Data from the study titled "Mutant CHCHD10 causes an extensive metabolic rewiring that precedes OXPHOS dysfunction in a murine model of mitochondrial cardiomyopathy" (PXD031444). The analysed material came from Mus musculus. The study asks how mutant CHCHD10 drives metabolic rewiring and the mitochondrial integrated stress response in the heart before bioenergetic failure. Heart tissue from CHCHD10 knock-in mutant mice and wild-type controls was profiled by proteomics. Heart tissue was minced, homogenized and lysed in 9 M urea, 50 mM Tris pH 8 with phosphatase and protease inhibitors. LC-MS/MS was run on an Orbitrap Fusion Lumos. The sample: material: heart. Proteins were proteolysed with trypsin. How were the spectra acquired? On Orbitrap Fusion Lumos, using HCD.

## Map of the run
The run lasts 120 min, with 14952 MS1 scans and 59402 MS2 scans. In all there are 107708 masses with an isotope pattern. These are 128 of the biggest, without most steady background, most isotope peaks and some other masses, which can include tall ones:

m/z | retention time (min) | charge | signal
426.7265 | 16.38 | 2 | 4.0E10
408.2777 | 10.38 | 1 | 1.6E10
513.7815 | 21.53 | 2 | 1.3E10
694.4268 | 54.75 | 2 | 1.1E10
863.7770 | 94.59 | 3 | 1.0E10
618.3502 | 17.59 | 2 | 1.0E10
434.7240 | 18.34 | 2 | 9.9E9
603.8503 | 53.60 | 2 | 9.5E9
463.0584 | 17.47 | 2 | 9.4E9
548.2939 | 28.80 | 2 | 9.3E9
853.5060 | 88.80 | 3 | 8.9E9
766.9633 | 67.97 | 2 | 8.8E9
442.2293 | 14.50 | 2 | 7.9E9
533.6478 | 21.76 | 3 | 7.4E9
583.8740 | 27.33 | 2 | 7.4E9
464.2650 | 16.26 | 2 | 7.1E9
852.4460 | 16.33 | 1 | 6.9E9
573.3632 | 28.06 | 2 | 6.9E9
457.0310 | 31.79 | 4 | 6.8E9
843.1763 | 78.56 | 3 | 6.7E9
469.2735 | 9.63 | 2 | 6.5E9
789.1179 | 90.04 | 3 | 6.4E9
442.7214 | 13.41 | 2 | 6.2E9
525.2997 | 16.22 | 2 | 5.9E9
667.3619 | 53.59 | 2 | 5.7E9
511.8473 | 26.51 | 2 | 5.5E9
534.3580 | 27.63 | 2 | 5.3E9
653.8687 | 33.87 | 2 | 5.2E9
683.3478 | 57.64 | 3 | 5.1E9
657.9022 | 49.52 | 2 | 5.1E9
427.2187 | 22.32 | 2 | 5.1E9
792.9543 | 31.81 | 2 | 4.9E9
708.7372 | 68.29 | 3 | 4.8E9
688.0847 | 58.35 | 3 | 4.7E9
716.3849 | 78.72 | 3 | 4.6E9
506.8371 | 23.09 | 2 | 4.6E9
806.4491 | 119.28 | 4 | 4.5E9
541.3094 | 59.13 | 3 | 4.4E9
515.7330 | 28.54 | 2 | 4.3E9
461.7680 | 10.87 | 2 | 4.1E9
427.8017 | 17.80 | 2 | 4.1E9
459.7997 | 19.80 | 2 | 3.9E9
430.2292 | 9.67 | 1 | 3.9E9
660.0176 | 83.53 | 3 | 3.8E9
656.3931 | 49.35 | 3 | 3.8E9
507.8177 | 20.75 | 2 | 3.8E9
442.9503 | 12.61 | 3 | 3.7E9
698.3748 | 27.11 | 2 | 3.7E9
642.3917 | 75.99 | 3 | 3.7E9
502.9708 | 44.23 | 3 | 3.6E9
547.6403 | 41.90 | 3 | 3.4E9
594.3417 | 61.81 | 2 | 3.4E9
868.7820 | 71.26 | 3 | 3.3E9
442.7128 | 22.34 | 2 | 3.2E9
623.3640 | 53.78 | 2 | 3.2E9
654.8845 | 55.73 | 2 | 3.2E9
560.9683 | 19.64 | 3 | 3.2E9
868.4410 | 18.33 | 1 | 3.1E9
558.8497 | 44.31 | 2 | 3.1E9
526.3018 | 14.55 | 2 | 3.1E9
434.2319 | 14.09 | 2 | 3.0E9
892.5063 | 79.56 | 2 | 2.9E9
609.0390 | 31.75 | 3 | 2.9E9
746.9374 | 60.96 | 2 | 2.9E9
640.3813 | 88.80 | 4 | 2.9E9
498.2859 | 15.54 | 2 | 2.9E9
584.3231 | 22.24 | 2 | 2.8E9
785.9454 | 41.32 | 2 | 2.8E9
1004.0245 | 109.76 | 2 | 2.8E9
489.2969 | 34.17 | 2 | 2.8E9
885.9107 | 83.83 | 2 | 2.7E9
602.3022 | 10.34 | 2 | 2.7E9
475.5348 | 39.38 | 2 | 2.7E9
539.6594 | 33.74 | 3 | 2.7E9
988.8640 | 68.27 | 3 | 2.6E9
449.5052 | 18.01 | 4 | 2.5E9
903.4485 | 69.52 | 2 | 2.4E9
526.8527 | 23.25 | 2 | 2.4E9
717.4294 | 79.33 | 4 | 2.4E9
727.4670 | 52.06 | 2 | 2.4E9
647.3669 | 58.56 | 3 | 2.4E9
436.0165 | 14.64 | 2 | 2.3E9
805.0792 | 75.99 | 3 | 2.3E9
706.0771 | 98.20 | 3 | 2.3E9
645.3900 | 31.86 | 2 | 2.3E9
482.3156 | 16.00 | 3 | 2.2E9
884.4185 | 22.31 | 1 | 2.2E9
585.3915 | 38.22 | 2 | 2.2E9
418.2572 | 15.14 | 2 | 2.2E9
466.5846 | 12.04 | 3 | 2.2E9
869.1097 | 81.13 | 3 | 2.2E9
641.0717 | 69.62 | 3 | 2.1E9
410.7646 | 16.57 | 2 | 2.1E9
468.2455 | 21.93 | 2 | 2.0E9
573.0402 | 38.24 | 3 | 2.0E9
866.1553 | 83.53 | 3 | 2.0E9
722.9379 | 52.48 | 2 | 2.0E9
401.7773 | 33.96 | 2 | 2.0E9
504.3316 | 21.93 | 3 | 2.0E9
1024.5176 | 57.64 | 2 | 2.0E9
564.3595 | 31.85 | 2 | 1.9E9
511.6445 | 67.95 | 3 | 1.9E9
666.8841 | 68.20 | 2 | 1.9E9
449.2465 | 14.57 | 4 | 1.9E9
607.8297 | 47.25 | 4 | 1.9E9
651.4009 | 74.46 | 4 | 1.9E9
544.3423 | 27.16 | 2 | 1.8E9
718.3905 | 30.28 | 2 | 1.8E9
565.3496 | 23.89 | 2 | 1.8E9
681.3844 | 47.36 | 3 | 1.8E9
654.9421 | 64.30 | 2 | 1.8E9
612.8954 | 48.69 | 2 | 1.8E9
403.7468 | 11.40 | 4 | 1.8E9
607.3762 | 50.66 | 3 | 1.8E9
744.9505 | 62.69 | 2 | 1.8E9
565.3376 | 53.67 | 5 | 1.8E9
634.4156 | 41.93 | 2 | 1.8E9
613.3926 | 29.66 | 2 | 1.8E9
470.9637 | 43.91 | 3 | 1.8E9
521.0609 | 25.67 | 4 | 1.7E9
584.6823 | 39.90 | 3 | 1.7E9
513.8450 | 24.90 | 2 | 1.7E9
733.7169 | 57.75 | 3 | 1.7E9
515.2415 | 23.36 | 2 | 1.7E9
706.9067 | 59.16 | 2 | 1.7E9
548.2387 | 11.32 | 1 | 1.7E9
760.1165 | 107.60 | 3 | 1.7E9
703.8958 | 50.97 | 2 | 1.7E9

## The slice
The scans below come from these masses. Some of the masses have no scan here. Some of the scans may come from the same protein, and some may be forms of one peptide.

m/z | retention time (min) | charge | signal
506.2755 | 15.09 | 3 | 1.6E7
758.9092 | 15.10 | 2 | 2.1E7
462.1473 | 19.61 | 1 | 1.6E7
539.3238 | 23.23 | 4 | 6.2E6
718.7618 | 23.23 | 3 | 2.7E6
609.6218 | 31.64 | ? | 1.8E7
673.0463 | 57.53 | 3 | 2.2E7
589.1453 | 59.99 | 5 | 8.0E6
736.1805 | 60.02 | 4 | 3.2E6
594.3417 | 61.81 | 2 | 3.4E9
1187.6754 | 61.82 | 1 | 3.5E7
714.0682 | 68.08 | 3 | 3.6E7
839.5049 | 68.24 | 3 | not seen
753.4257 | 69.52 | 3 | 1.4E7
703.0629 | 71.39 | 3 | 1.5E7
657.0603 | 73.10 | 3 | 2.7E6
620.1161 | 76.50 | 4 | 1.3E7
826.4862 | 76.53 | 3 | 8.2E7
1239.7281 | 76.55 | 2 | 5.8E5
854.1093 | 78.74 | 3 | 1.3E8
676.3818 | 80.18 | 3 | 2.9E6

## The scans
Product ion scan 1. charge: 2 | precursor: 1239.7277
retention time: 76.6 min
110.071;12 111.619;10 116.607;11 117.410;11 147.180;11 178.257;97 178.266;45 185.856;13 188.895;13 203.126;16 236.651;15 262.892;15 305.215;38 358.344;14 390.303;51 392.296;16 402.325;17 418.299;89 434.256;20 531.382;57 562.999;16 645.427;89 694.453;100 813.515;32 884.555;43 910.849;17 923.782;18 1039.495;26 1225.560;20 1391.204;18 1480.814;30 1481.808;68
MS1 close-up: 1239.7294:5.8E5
Proposed sequence: [TMTpro]-ILNPAAIPEGQFIDSRK[TMTpro] as its M+1 isotope
P(correct): 0.90
Ions assigned: cleaved tag 305.22; a1 390.30; b1 418.30; b2 531.38; b3 645.43; y3 694.45; b5 813.52; b6 884.56; y10 1480.81; y10 13C 1481.81

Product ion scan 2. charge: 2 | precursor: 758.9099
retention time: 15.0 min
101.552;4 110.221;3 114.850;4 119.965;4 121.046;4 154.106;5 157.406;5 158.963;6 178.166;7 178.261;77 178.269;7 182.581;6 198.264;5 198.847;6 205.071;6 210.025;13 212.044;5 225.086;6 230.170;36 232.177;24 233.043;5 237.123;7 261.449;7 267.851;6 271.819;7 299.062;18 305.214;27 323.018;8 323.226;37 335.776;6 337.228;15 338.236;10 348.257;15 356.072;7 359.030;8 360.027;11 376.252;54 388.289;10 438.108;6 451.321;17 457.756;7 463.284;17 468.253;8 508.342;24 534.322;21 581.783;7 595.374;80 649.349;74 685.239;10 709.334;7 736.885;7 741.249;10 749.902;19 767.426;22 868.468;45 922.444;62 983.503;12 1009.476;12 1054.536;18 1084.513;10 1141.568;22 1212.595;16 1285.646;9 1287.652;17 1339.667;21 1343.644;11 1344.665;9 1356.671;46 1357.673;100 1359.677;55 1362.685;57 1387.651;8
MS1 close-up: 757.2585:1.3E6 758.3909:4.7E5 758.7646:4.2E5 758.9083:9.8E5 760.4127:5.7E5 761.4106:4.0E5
Proposed sequence: [TMTpro]-ASADTGDSGK[TMTpro]
P(correct): 0.99
Ions assigned: cleaved tag 305.21; a1 348.26; b1 376.25; y1 451.32; b2 463.28; y2 508.34; b3 534.32; y3 595.37; b4 649.35; precursor-H2O++ 749.90; y5 767.43; y6 868.47; b7 922.44; y7 983.50; b8 1009.48; y8 1054.54; y9 1141.57

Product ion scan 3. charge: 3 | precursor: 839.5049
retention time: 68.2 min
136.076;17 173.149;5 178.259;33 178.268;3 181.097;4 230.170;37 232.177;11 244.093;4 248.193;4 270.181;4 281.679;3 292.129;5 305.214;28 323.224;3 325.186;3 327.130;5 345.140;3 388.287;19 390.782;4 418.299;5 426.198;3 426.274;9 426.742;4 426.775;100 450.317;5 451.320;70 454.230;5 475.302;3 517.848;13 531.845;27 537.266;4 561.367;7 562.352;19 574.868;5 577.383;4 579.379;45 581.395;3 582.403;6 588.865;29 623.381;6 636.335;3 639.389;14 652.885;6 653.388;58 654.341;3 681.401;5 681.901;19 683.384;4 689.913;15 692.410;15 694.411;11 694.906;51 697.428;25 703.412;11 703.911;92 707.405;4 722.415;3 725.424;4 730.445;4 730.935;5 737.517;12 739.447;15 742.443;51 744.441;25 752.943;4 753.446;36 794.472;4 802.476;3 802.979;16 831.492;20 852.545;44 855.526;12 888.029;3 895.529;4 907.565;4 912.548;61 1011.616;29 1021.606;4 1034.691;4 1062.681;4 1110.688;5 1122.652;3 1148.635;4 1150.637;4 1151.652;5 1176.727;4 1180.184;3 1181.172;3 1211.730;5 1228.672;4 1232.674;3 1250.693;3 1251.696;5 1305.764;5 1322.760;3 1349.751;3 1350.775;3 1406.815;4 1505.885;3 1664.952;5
Proposed sequence: [TMTpro]-K[TMTpro]DPLNETVVGLYQK[TMTpro]
P(correct): 0.99
Ions assigned: imm. Y 136.08; int(NE) 244.09; int(VGL) 270.18; y2-NH3++ 281.68; int(YQ) 292.13; cleaved tag 305.21; int(PLN) 325.19; int(NET-H2O) 327.13; int(NET) 345.14; b2++ 426.78; y1 451.32; int(PLNE) 454.23; b3++ 475.30; b4++ 531.85; y2-H2O 561.37; y2-NH3 562.35; y2 579.38; b5++ 588.87; b6++ 653.39; int(PLNETV) 654.34; b7-H2O++ 694.91; b7++ 703.91; b1 737.52; y3 742.44; b8-H2O++ 744.44; b8++ 753.45; b9-NH3++ 794.47; b9++ 802.98; b10++ 831.49; b2 852.55; y4 855.53; b11++ 888.03; y5-NH3 895.53; y5 912.55; y6 1011.62; a4 1034.69; b4 1062.68; y7 1110.69; b5 1176.73; y8 1211.73; b6 1305.76; y9-H2O 1322.76; b7 1406.82; b8 1505.89; y12 1664.95

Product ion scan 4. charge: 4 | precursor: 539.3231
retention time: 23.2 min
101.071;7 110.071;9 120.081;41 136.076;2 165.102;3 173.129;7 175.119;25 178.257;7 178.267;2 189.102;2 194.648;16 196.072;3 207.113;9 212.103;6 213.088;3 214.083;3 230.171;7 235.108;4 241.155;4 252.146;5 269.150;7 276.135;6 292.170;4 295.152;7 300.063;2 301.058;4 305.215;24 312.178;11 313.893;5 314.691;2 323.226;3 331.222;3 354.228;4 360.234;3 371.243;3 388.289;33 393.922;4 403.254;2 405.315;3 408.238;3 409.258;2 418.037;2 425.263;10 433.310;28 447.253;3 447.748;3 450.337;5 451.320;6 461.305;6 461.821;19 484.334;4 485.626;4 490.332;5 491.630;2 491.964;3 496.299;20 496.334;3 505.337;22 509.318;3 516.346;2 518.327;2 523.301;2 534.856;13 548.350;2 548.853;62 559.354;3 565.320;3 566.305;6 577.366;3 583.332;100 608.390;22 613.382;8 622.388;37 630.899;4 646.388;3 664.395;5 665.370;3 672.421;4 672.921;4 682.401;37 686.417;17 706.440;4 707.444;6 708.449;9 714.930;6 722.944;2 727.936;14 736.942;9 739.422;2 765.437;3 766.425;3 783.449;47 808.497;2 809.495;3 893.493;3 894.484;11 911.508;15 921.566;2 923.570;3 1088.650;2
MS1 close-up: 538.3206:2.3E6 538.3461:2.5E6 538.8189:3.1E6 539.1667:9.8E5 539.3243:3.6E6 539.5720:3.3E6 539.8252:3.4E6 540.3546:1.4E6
Proposed sequence: [TMTpro]-KK[TMTpro]GSSFQTVSALHR
P(correct): 0.98
Ions assigned: imm. Q 101.07; imm. H 110.07; imm. F 120.08; y1 175.12; int(SF-CO) 207.11; int(SF) 235.11; int(FQ) 276.14; y5++ 292.17; y2-NH3 295.15; cleaved tag 305.22; y2 312.18; a1 405.32; y3-NH3 408.24; y3 425.26; b1 433.31; y8-H2O++ 447.25; y8-NH3++ 447.75; b3++ 461.82; int(K[TMTpro]G) 490.33; b8+++ 491.63; b8+++ 13C 491.96; y4 496.30; b4-H2O++ 496.33; b4++ 505.34; b5++ 548.85; int(K[TMTpro]GS-H2O) 559.35; y5-H2O 565.32; y5-NH3 566.31; int(K[TMTpro]GS) 577.37; y5 583.33; b6-H2O++ 613.38; b6++ 622.39; y6-H2O 664.40; y6-NH3 665.37; y6 682.40; b7++ 686.42; b8-H2O++ 727.94; b8++ 736.94; y7-H2O 765.44; y7-NH3 766.43; y7 783.45; y8-H2O 893.49; y8-NH3 894.48; y8 911.51

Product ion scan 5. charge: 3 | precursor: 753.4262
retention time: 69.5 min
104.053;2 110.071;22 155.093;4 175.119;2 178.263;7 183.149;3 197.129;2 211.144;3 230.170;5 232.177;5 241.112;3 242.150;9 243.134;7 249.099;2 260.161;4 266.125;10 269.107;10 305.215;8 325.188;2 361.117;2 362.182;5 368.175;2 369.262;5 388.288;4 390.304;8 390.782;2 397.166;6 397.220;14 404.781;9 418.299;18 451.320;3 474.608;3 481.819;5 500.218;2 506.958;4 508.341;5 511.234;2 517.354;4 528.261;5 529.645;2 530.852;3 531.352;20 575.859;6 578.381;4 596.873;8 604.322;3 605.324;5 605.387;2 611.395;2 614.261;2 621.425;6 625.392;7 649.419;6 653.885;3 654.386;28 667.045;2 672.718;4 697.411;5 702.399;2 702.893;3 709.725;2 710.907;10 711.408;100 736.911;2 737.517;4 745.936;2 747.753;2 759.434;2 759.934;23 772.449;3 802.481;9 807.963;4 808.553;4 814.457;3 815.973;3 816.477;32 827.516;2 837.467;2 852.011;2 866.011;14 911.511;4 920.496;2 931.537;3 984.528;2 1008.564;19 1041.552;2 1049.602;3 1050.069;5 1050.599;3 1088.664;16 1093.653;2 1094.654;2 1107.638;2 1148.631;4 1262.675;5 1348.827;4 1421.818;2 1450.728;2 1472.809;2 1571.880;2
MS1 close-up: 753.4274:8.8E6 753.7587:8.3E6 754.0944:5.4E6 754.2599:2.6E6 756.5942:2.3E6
Proposed sequence: [TMTpro]-K[TMTpro]APGVMDNPLVMHQL
P(correct): 0.99
Ions assigned: imm. M 104.05; imm. H 110.07; int(PL-CO) 183.15; int(PL) 211.14; int(MH-CO) 241.11; y2-H2O 242.15; y2-NH3 243.13; y2 260.16; int(HQ) 266.13; int(MH) 269.11; cleaved tag 305.22; int(NPL) 325.19; int(MDN) 361.12; int(VMH) 368.18; b1++ 369.26; int(MHQ) 397.17; y3 397.22; b2++ 404.78; b4++ 481.82; int(PGVMD) 500.22; y4-NH3 511.23; y4 528.26; b5++ 531.35; b6++ 596.87; int(PGVMDN) 614.26; b7++ 654.39; b8-H2O++ 702.40; b8-NH3++ 702.89; b8++ 711.41; b1 737.52; precursor-NH3+++ 747.75; b9++ 759.93; b10-NH3++ 807.96; b2 808.55; b10++ 816.48; y7 837.47; b11++ 866.01; b12++ 931.54; b8 1421.82; y13 1450.73

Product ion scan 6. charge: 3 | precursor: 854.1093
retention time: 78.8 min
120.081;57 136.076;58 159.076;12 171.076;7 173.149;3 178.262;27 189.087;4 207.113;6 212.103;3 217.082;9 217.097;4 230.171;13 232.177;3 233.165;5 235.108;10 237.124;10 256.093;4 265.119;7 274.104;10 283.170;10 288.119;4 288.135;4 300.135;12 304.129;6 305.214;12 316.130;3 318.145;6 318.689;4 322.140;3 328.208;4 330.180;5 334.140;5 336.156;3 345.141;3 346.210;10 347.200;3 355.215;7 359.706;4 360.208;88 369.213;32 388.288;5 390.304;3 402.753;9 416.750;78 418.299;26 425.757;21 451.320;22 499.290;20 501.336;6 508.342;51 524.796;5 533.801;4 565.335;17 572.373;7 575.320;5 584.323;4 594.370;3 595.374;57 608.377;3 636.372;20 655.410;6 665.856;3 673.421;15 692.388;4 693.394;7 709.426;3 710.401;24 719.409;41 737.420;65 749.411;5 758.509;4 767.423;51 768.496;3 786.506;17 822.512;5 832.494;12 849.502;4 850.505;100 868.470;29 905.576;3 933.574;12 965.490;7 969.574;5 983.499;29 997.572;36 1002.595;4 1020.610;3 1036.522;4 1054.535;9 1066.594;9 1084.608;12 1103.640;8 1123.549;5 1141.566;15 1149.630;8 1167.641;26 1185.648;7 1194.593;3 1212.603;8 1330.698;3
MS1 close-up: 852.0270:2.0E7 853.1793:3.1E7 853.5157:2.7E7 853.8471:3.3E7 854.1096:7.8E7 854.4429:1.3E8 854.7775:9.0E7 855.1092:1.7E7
Compared with scan 2, this peptide measures about 1043.50 Da heavier. The peaks in common include that scan's y1, y2, y3, y5, y6, y7, y8 and y9.
Proposed sequence: [TMTpro]-LM[Oxidation]ATLFSTYASADTGDSGK[TMTpro]
P(correct): 0.99
Ions assigned: imm. F 120.08; imm. Y 136.08; int(AS) 159.08; int(ST-H2O) 171.08; int(ST) 189.09; int(FS-CO) 207.11; int(DT) 217.08; int(FS-H2O) 217.10; int(FS) 235.11; int(TY-CO) 237.12; int(SAD-H2O) 256.09; int(TY) 265.12; int(SAD) 274.10; int(ADT) 288.12; int(YAS-H2O) 304.13; cleaved tag 305.21; int(FST-H2O) 318.15; int(YAS) 322.14; int(FST) 336.16; int(ASAD) 345.14; a1 390.30; b1 418.30; y1 451.32; b2-CH4SO 501.34; y2 508.34; b2 565.34; b3-CH4SO 572.37; y3 595.37; a3 608.38; b3 636.37; b4-CH4SO 673.42; y4-H2O 692.39; a4 709.43; y4 710.40; b4-H2O 719.41; b4 737.42; y5-H2O 749.41; y5 767.42; b5-CH4SO 786.51; a5 822.51; b5-H2O 832.49; b5 850.51; y6 868.47; b6-CH4SO 933.57; y7-H2O 965.49; a6 969.57; y7 983.50; b6 997.57; b7-CH4SO 1020.61; y8-H2O 1036.52; y8 1054.54; b7-H2O 1066.59; b7 1084.61; y9-H2O 1123.55; y9 1141.57; b8-H2O 1167.64; b8 1185.65; y10-H2O 1194.59; y10 1212.60; b9-H2O 1330.70

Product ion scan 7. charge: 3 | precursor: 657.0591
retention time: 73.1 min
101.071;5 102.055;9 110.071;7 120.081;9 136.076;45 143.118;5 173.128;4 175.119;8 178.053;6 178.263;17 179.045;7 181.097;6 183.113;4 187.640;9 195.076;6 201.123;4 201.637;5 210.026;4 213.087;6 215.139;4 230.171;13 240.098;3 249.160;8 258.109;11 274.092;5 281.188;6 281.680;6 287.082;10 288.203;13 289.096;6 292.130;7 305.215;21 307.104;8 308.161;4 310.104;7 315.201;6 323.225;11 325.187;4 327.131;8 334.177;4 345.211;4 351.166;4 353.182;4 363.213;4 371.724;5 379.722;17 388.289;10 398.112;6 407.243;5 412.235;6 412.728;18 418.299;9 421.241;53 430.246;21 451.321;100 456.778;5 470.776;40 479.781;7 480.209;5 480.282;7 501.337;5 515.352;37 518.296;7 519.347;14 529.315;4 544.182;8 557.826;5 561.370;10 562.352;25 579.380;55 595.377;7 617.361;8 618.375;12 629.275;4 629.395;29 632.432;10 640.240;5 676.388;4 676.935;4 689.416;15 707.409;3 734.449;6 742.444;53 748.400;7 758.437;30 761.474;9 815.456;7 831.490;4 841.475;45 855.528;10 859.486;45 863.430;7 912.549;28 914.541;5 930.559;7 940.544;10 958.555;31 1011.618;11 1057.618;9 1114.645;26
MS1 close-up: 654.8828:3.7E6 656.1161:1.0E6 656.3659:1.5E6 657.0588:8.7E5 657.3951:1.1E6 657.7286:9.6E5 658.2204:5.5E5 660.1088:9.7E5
Against scan 3, this peptide measures about 547.34 Da lighter. Recurring here: that scan's y1, y2, y3, y4, y5 and y6. Shifted by that mass: that scan's b4 to 515.35 (b2 here), b5 to 629.40 (b3 here), b6 to 758.44 (b4 here), b7 to 859.49 (b5 here), b8 to 958.56 (b6 here).
Proposed sequence: [TMTpro]-PLNETVVGLYQK[TMTpro]
P(correct): 0.99
Ions assigned: imm. Q 101.07; imm. E 102.06; imm. Y 136.08; int(TV-CO) 173.13; int(TV-H2O) 183.11; int(TV) 201.12; y2-NH3++ 281.68; int(YQ) 292.13; cleaved tag 305.22; int(GLY) 334.18; y3-NH3++ 363.21; y3++ 371.72; y1 451.32; y5++ 456.78; b2 515.35; y2-H2O 561.37; y2-NH3 562.35; y2 579.38; b3 629.40; y3 742.44; b4 758.44; a5 831.49; b5-H2O 841.48; y4 855.53; b5 859.49; y5 912.55; a6 930.56; b6-H2O 940.54; b6 958.56; y6 1011.62; b7 1057.62; b8 1114.65

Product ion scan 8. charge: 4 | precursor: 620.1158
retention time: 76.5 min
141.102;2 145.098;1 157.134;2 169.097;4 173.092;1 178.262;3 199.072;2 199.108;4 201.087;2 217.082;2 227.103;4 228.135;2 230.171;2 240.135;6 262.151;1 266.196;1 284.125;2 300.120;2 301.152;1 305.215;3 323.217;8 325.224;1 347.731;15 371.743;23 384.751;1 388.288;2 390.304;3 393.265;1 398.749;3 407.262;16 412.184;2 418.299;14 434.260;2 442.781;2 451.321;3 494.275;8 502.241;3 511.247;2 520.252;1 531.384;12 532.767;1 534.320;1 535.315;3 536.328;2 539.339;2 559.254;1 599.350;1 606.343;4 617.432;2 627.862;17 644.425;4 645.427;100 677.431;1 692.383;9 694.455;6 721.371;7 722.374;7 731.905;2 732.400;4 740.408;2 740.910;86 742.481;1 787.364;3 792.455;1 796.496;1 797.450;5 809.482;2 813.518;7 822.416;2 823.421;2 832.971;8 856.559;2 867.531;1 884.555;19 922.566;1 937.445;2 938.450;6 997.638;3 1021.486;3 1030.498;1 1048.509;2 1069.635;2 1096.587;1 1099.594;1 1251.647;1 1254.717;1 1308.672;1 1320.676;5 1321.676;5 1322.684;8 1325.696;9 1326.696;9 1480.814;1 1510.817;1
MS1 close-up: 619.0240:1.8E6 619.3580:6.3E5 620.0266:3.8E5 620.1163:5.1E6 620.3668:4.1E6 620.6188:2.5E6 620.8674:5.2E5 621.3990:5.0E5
Proposed sequence: [TMTpro]-ILNPAAIPEGQFIDSRK[TMTpro]
P(correct): 0.99
Ions assigned: int(PA-CO) 141.10; int(PA) 169.10; int(PE-CO) 199.11; int(PE) 227.10; int(LN) 228.14; int(PAA) 240.14; int(PEG) 284.13; cleaved tag 305.22; y3++ 347.73; a1 390.30; int(PEGQ) 412.18; b1 418.30; y1 451.32; y10+++ 494.28; b2 531.38; int(PEGQF) 559.25; y7++ 599.35; a3 617.43; y8++ 627.86; b3 645.43; y3-NH3 677.43; y9++ 692.38; y3 694.46; y10-H2O++ 731.91; y10-NH3++ 732.40; y10++ 740.91; b4 742.48; y4-NH3 792.46; b5-NH3 796.50; y11++ 797.45; y4 809.48; b5 813.52; y12++ 832.97; a6 856.56; b6-NH3 867.53; b6 884.56; y5 922.57; b7 997.64; y6 1069.64; y8 1254.72; y10 1480.81

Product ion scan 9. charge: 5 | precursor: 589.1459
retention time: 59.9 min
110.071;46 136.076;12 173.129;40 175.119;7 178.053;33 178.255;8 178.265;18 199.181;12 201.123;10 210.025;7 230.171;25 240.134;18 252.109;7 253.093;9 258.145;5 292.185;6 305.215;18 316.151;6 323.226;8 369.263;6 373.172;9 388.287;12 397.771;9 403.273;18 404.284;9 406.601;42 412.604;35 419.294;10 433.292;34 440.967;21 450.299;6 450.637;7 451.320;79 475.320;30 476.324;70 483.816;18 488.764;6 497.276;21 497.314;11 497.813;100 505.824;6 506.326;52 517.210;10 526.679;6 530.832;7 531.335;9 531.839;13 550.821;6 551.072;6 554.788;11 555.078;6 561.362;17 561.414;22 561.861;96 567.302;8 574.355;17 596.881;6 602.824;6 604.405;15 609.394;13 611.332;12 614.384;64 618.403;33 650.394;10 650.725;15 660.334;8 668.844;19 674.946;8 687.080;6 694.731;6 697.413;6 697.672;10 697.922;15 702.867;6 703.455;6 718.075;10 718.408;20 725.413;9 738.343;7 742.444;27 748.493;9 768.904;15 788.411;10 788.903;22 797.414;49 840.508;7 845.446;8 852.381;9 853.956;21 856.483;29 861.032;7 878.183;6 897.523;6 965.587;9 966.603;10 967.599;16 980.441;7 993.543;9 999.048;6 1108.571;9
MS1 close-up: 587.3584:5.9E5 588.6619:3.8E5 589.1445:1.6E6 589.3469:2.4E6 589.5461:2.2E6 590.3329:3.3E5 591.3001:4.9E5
Proposed sequence: K[TMTpro]GAEK[TMTpro]LLGSLDIDHNQYK[TMTpro]
P(correct): 0.95
Ions assigned: imm. H 110.07; imm. Y 136.08; int(SL-CO) 173.13; int(SL) 201.12; int(LGS-H2O) 240.13; int(HN) 252.11; int(DH) 253.09; int(LGS) 258.15; cleaved tag 305.22; int(SLD) 316.15; int(GSLD) 373.17; b6+++ 412.60; b7+++ 450.30; b7+++ 13C 450.64; y1 451.32; y5-NH3++ 488.76; y5++ 497.28; y6++ 554.79; b5++ 561.86; b11+++ 574.36; y7-NH3++ 602.82; b6-H2O++ 609.39; y7++ 611.33; y2 614.38; b6++ 618.40; b13+++ 650.39; b13+++ 13C 650.73; y8-NH3++ 660.33; y8++ 668.84; b7++ 674.95; b8++ 703.46; y3-NH3 725.41; y3 742.44; y10++ 768.90; y11-H2O++ 788.41; y11-NH3++ 788.90; y11++ 797.41; y12-NH3++ 845.45; y12++ 853.96; y4 856.48; b11++ 861.03; y5 993.54; y6 1108.57

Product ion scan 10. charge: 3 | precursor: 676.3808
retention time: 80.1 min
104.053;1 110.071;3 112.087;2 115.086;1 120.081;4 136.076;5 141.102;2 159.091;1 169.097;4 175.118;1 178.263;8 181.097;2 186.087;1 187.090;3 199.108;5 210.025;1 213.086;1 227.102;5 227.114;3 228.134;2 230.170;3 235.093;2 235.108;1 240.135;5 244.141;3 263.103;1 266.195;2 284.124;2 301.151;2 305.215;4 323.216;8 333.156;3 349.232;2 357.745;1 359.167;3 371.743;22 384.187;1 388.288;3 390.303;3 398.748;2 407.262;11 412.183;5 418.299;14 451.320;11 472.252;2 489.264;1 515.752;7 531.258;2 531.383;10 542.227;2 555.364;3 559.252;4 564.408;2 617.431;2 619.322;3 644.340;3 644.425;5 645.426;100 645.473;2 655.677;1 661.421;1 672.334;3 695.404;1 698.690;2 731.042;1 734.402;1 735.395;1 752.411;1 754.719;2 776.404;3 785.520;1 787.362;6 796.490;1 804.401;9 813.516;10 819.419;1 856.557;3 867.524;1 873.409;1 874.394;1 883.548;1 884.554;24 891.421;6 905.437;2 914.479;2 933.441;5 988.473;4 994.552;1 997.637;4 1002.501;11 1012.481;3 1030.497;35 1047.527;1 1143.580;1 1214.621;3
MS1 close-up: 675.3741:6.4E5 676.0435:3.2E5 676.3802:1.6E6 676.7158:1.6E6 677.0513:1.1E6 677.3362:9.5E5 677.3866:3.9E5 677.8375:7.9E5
Relative to scan 8, this peptide measures about 450.31 Da lighter. Recurring here: that scan's b1, b2, b3, b5, b6 and b7. Shifted by that mass: scan 8's y3 to 244.14 (y2 here), y4 to 359.17 (y3 here), y5 to 472.25 (y4 here), y6 to 619.32 (y5 here), y8 to 804.40 (y7 here).
Proposed sequence: [TMTpro]-ILNPAAIPEGQFIDS[Dehydrated]R
P(correct): 0.85
Ions assigned: imm. R-NH3 112.09; imm. F 120.08; int(PA-CO) 141.10; int(PA) 169.10; y1 175.12; int(GQ) 186.09; int(PE-CO) 199.11; int(PE) 227.10; y2-NH3 227.11; int(LN) 228.13; int(PAA) 240.14; y2 244.14; int(PEG) 284.12; cleaved tag 305.22; int(GQF) 333.16; y3 359.17; a1 390.30; int(PEGQ) 412.18; b1 418.30; y4 472.25; y9++ 515.75; b2 531.38; int(PEGQF) 559.25; a3 617.43; y5 619.32; b3 645.43; int(PEGQFI) 672.33; a5 785.52; b5-NH3 796.49; y7 804.40; b5 813.52; a6 856.56; b6-NH3 867.52; b6 884.55; y8 933.44; b7 997.64; y9-H2O 1012.48; y9 1030.50; y10 1143.58; y11 1214.62

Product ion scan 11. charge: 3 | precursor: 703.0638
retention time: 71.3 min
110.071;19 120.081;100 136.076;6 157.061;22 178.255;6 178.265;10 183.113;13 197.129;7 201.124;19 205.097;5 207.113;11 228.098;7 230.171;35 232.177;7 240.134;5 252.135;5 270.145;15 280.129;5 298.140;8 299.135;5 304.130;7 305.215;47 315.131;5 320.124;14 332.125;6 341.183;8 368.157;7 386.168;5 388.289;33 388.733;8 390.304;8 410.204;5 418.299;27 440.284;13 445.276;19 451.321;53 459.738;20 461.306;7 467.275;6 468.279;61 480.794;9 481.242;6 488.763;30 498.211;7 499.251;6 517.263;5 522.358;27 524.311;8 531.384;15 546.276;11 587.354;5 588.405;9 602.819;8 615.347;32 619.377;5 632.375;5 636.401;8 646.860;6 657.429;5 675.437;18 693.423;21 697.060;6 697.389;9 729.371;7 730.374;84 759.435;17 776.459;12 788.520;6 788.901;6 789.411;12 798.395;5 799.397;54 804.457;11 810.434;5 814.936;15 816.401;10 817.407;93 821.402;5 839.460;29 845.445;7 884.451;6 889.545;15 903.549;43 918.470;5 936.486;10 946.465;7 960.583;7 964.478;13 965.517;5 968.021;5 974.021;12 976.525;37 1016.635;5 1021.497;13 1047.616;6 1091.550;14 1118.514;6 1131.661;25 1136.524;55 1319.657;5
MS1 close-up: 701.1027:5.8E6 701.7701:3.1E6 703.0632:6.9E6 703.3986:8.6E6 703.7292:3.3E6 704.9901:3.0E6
Proposed sequence: [TMTpro]-LLGSLDIDHN[Ammonia-loss]QYK[TMTpro]
P(correct): 0.50
Other possibilities: [TMTpro]-LLGSLDIDHNQ[Ammonia-loss]YK[TMTpro] [0.25]
The peaks do not settle the modification site.
Ions assigned, taking the likeliest candidate: imm. H 110.07; imm. Y 136.08; cleaved tag 305.22; a1 390.30; b1 418.30; y1 451.32; y5++ 488.76; b2 531.38; y6++ 546.28; b3 588.41; y7++ 602.82; b4-H2O 657.43; b4 675.44; precursor-H2O+++ 697.06; precursor-NH3+++ 697.39; b5 788.52; y11++ 788.90; y4 839.46; y12++ 845.45; b6 903.55; y5 976.53; b7 1016.64; y6 1091.55; b8 1131.66; y8 1319.66

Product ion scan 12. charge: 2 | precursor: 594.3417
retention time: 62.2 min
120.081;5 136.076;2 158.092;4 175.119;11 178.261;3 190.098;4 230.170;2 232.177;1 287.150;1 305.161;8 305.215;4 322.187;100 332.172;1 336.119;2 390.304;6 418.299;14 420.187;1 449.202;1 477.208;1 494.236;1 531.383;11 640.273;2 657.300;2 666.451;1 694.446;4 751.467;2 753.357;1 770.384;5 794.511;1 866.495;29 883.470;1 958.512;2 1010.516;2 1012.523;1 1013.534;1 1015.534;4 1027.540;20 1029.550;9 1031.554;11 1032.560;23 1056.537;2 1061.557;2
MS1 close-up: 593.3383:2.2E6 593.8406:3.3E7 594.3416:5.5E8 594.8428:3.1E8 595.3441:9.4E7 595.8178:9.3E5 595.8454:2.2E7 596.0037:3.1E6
Proposed sequence: [TMTpro]-ILYGDFR
P(correct): 0.99
Ions assigned: imm. F 120.08; imm. Y 136.08; y1-NH3 158.09; y1 175.12; y2-NH3 305.16; cleaved tag 305.22; y2 322.19; int(YGD) 336.12; a1 390.30; b1 418.30; y3-NH3 420.19; int(LYGD) 449.20; y4-NH3 477.21; y4 494.24; b2 531.38; y5-NH3 640.27; y5 657.30; a3 666.45; b3 694.45; b4 751.47; y6-NH3 753.36; y6 770.38; b5 866.50

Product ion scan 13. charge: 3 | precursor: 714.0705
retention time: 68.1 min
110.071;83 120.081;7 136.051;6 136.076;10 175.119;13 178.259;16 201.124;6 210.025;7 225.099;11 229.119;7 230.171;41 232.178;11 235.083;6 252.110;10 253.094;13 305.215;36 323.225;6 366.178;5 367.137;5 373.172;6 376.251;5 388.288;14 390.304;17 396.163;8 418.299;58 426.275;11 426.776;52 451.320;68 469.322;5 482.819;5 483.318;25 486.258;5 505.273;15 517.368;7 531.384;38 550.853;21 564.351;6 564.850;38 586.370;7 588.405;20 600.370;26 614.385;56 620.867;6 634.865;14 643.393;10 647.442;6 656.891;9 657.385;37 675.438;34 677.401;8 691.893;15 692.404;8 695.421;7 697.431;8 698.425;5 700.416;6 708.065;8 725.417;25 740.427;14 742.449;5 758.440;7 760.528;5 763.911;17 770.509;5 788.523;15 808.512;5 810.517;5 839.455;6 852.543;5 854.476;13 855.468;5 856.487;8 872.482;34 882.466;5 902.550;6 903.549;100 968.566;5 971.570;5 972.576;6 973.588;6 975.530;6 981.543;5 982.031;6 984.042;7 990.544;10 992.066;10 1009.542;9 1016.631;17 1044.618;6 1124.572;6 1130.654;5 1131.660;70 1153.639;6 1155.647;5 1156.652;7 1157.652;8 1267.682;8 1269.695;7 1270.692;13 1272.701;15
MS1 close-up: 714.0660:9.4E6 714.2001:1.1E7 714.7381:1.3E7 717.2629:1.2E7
Proposed sequence: none found

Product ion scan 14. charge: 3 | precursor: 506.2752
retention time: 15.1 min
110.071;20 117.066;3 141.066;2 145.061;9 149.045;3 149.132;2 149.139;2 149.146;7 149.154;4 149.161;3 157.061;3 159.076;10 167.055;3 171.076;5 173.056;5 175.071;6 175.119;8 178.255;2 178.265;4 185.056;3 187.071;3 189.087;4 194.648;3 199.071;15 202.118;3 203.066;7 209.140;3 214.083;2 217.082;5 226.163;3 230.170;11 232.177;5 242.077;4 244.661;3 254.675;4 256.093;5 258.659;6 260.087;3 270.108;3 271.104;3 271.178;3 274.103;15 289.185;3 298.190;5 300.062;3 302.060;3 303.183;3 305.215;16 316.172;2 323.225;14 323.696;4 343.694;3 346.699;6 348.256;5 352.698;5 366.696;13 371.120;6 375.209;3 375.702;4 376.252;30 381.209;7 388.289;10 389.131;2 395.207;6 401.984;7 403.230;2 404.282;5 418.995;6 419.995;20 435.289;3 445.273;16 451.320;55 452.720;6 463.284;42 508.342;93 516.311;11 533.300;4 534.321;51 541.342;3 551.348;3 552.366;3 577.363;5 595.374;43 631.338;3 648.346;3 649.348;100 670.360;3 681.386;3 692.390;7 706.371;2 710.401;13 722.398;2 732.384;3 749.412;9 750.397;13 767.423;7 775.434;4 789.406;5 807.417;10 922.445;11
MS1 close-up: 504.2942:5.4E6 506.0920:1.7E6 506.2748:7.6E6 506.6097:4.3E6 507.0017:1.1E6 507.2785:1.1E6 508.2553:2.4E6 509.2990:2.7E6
Same neutral mass as scan 2, in a different charge state and at about the same time. Shared peaks include that scan's b2, b3, b4, b7, y1, y2, y3 and y5.
Proposed sequence: [TMTpro]-ASADTGDSGK[TMTpro]
P(correct): 0.99
Ions assigned: int(SG-CO) 117.07; int(SA-H2O) 141.07; int(SG) 145.06; int(SA) 159.08; int(GD) 173.06; int(DS-CO) 175.07; int(DS-H2O) 185.06; int(AD) 187.07; int(DT-CO) 189.09; int(DT-H2O) 199.07; int(DS) 203.07; int(DT) 217.08; y1++ 226.16; int(GDS-H2O) 242.08; y2++ 254.68; int(SAD-H2O) 256.09; int(GDS) 260.09; int(SAD) 274.10; y3-H2O++ 289.19; y3++ 298.19; cleaved tag 305.22; y4-H2O++ 346.70; a1 348.26; y5-H2O++ 375.21; y5-NH3++ 375.70; b1 376.25; int(DTGD) 389.13; a2 435.29; b2-H2O 445.27; y1 451.32; b2 463.28; y2 508.34; b3-H2O 516.31; b3 534.32; y3-H2O 577.36; y3 595.37; b4-H2O 631.34; b4 649.35; y4-H2O 692.39; y4 710.40; a5 722.40; b5-H2O 732.38; y5-H2O 749.41; b5 750.40; y5 767.42; b6-H2O 789.41; b6 807.42; b7 922.45

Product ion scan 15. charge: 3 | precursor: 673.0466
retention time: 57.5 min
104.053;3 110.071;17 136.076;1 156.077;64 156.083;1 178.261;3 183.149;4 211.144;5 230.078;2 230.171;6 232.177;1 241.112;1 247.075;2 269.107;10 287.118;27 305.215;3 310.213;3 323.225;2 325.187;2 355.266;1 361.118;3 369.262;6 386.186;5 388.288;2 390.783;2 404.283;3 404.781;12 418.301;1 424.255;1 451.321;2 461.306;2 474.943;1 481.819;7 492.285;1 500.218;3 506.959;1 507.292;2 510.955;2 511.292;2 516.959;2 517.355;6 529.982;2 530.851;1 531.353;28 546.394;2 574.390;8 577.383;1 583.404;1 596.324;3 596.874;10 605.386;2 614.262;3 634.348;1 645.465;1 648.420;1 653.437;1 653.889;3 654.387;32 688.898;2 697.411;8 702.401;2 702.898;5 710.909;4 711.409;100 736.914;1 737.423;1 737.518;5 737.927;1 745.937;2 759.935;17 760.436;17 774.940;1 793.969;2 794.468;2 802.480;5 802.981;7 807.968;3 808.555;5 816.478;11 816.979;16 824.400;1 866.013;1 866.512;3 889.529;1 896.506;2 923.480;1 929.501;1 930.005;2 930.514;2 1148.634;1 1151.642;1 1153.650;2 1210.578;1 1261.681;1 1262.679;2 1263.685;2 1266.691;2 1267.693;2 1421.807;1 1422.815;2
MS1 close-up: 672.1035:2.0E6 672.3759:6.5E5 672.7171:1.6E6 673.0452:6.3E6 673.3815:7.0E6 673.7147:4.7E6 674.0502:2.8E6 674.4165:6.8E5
Compared with scan 5, this peptide measures about 241.14 Da lighter. Recurring here: scan 5's b5++, b6++, b7++, b8, b8++, b9++, b10++ and b11++. Moved by the same mass: scan 5's y3 to 156.08 (y1 here), y4 to 287.12 (y2 here), y7 to 596.32 (y5 here).
Proposed sequence: [TMTpro]-K[TMTpro]APGVMDNPLVMH
P(correct): 0.99
Ions assigned: imm. M 104.05; imm. H 110.07; y1 156.08; int(PL-CO) 183.15; int(PL) 211.14; int(DN) 230.08; int(MD) 247.08; y2-H2O 269.11; y2 287.12; cleaved tag 305.22; int(PLV) 310.21; int(NPL) 325.19; int(MDN) 361.12; b1++ 369.26; y3 386.19; b2++ 404.78; int(NPLV) 424.26; b4++ 481.82; int(PGVMD) 500.22; b5++ 531.35; y5 596.32; b6++ 596.87; int(PGVMDN) 614.26; b7++ 654.39; b8-H2O++ 702.40; b8-NH3++ 702.90; b8++ 711.41; b1 737.52; b9++ 759.94; b9++ 13C 760.44; b10-NH3++ 807.97; b2 808.56; b10++ 816.48; b10++ 13C 816.98; b11++ 866.01; b11++ 13C 866.51; b8 1421.81; b8 13C 1422.82

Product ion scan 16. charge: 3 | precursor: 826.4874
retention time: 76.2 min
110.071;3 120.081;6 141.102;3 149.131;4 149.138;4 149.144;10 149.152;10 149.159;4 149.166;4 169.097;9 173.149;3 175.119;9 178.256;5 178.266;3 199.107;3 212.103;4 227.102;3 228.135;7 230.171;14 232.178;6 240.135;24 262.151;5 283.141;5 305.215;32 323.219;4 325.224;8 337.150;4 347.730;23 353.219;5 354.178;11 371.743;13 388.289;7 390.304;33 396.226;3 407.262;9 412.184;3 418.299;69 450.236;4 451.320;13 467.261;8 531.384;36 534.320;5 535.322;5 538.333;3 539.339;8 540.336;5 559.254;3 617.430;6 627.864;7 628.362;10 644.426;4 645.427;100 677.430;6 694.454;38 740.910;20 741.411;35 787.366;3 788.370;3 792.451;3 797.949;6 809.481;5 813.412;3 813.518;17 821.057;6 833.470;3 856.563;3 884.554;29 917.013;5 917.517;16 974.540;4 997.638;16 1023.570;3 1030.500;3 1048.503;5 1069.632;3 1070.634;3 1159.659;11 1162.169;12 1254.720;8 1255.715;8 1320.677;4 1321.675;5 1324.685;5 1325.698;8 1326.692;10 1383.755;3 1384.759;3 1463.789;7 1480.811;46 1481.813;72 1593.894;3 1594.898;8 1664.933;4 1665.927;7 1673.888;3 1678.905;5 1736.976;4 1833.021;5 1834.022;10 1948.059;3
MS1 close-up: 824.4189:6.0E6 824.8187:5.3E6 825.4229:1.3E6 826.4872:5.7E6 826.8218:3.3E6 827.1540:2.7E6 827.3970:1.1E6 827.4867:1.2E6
Same neutral mass as scan 8, at another charge and at about the same time. Shared peaks include scan 8's y3, y3++, y4, y6, y8, y8++, y10 and y10++.
Proposed sequence: [TMTpro]-ILNPAAIPEGQFIDSRK[TMTpro]
P(correct): 0.99
Ions assigned: imm. F 120.08; int(PA-CO) 141.10; int(PA) 169.10; int(PE-CO) 199.11; int(NP) 212.10; int(PE) 227.10; int(LN) 228.14; int(PAA) 240.14; int(NPA) 283.14; cleaved tag 305.22; y3++ 347.73; int(PAAI) 353.22; int(NPAA) 354.18; a1 390.30; int(LNPA) 396.23; int(PEGQ) 412.18; b1 418.30; y1 451.32; b2 531.38; y6++ 535.32; int(PEGQF) 559.25; a3 617.43; y8++ 627.86; y8++ 13C 628.36; b3 645.43; y3-NH3 677.43; y3 694.45; y10++ 740.91; y4-NH3 792.45; y4 809.48; b5 813.52; a6 856.56; b6 884.55; y14++ 917.01; b7 997.64; y6 1069.63; y6 13C 1070.63; y8 1254.72; y8 13C 1255.72; y9 1383.76; y9 13C 1384.76; y10-NH3 1463.79; y10 1480.81; y10 13C 1481.81; y11 1593.89; y12 1664.93; y12 13C 1665.93; y14 1833.02; y14 13C 1834.02

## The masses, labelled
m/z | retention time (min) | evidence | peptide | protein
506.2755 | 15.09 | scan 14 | [TMTpro]-ASADTGDSGK[TMTpro] | Myh6
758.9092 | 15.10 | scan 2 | [TMTpro]-ASADTGDSGK[TMTpro] | Myh6
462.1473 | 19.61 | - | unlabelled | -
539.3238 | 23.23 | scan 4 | [TMTpro]-KK[TMTpro]GSSFQTVSALHR | Myh6 (or a close relative)
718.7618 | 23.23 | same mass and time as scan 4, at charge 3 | [TMTpro]-KK[TMTpro]GSSFQTVSALHR | Myh6 (or a close relative)
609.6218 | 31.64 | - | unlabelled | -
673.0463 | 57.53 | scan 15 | [TMTpro]-K[TMTpro]APGVMDNPLVMH | Myh6
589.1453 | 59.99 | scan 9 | K[TMTpro]GAEK[TMTpro]LLGSLDIDHNQYK[TMTpro] | Myh6 (or a close relative)
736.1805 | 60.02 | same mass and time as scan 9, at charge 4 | K[TMTpro]GAEK[TMTpro]LLGSLDIDHNQYK[TMTpro] | Myh6 (or a close relative)
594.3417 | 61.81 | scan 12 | [TMTpro]-ILYGDFR | Myh6 (or a close relative)
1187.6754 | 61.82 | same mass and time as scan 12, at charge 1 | [TMTpro]-ILYGDFR | Myh6 (or a close relative)
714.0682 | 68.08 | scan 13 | unlabelled | -
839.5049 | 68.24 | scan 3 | [TMTpro]-K[TMTpro]DPLNETVVGLYQK[TMTpro] | Myh6 (or a close relative)
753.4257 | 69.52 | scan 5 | [TMTpro]-K[TMTpro]APGVMDNPLVMHQL | Myh6
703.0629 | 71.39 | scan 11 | [TMTpro]-LLGSLDIDHN[Ammonia-loss]QYK[TMTpro] (only a guess) | Myh6 (or a close relative), if the peptide is right
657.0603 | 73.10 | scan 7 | [TMTpro]-PLNETVVGLYQK[TMTpro] | Myh6 (or a close relative)
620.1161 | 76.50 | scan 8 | [TMTpro]-ILNPAAIPEGQFIDSRK[TMTpro] | Myh6 (or a close relative)
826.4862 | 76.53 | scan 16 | [TMTpro]-ILNPAAIPEGQFIDSRK[TMTpro] | Myh6 (or a close relative)
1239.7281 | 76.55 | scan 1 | [TMTpro]-ILNPAAIPEGQFIDSRK[TMTpro] as its M+1 isotope | Myh6 (or a close relative)
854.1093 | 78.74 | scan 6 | [TMTpro]-LM[Oxidation]ATLFSTYASADTGDSGK[TMTpro] | Myh6
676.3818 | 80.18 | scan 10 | [TMTpro]-ILNPAAIPEGQFIDS[Dehydrated]R | Myh6 (or a close relative)

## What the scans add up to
- Scans 1, 2, 3, 4, 5, 6, 7, 8, 9, 10, 12, 14, 15 and 16: 11 peptides of Myosin-6 (Myh6, Q02566). These scans cover residues 599-612, 617-635, 641-654, 681-695, 715-721 and 726-759 of its 1938 residues. 7 of the peptides could also come from a close relative. Scan 11 may belong here too.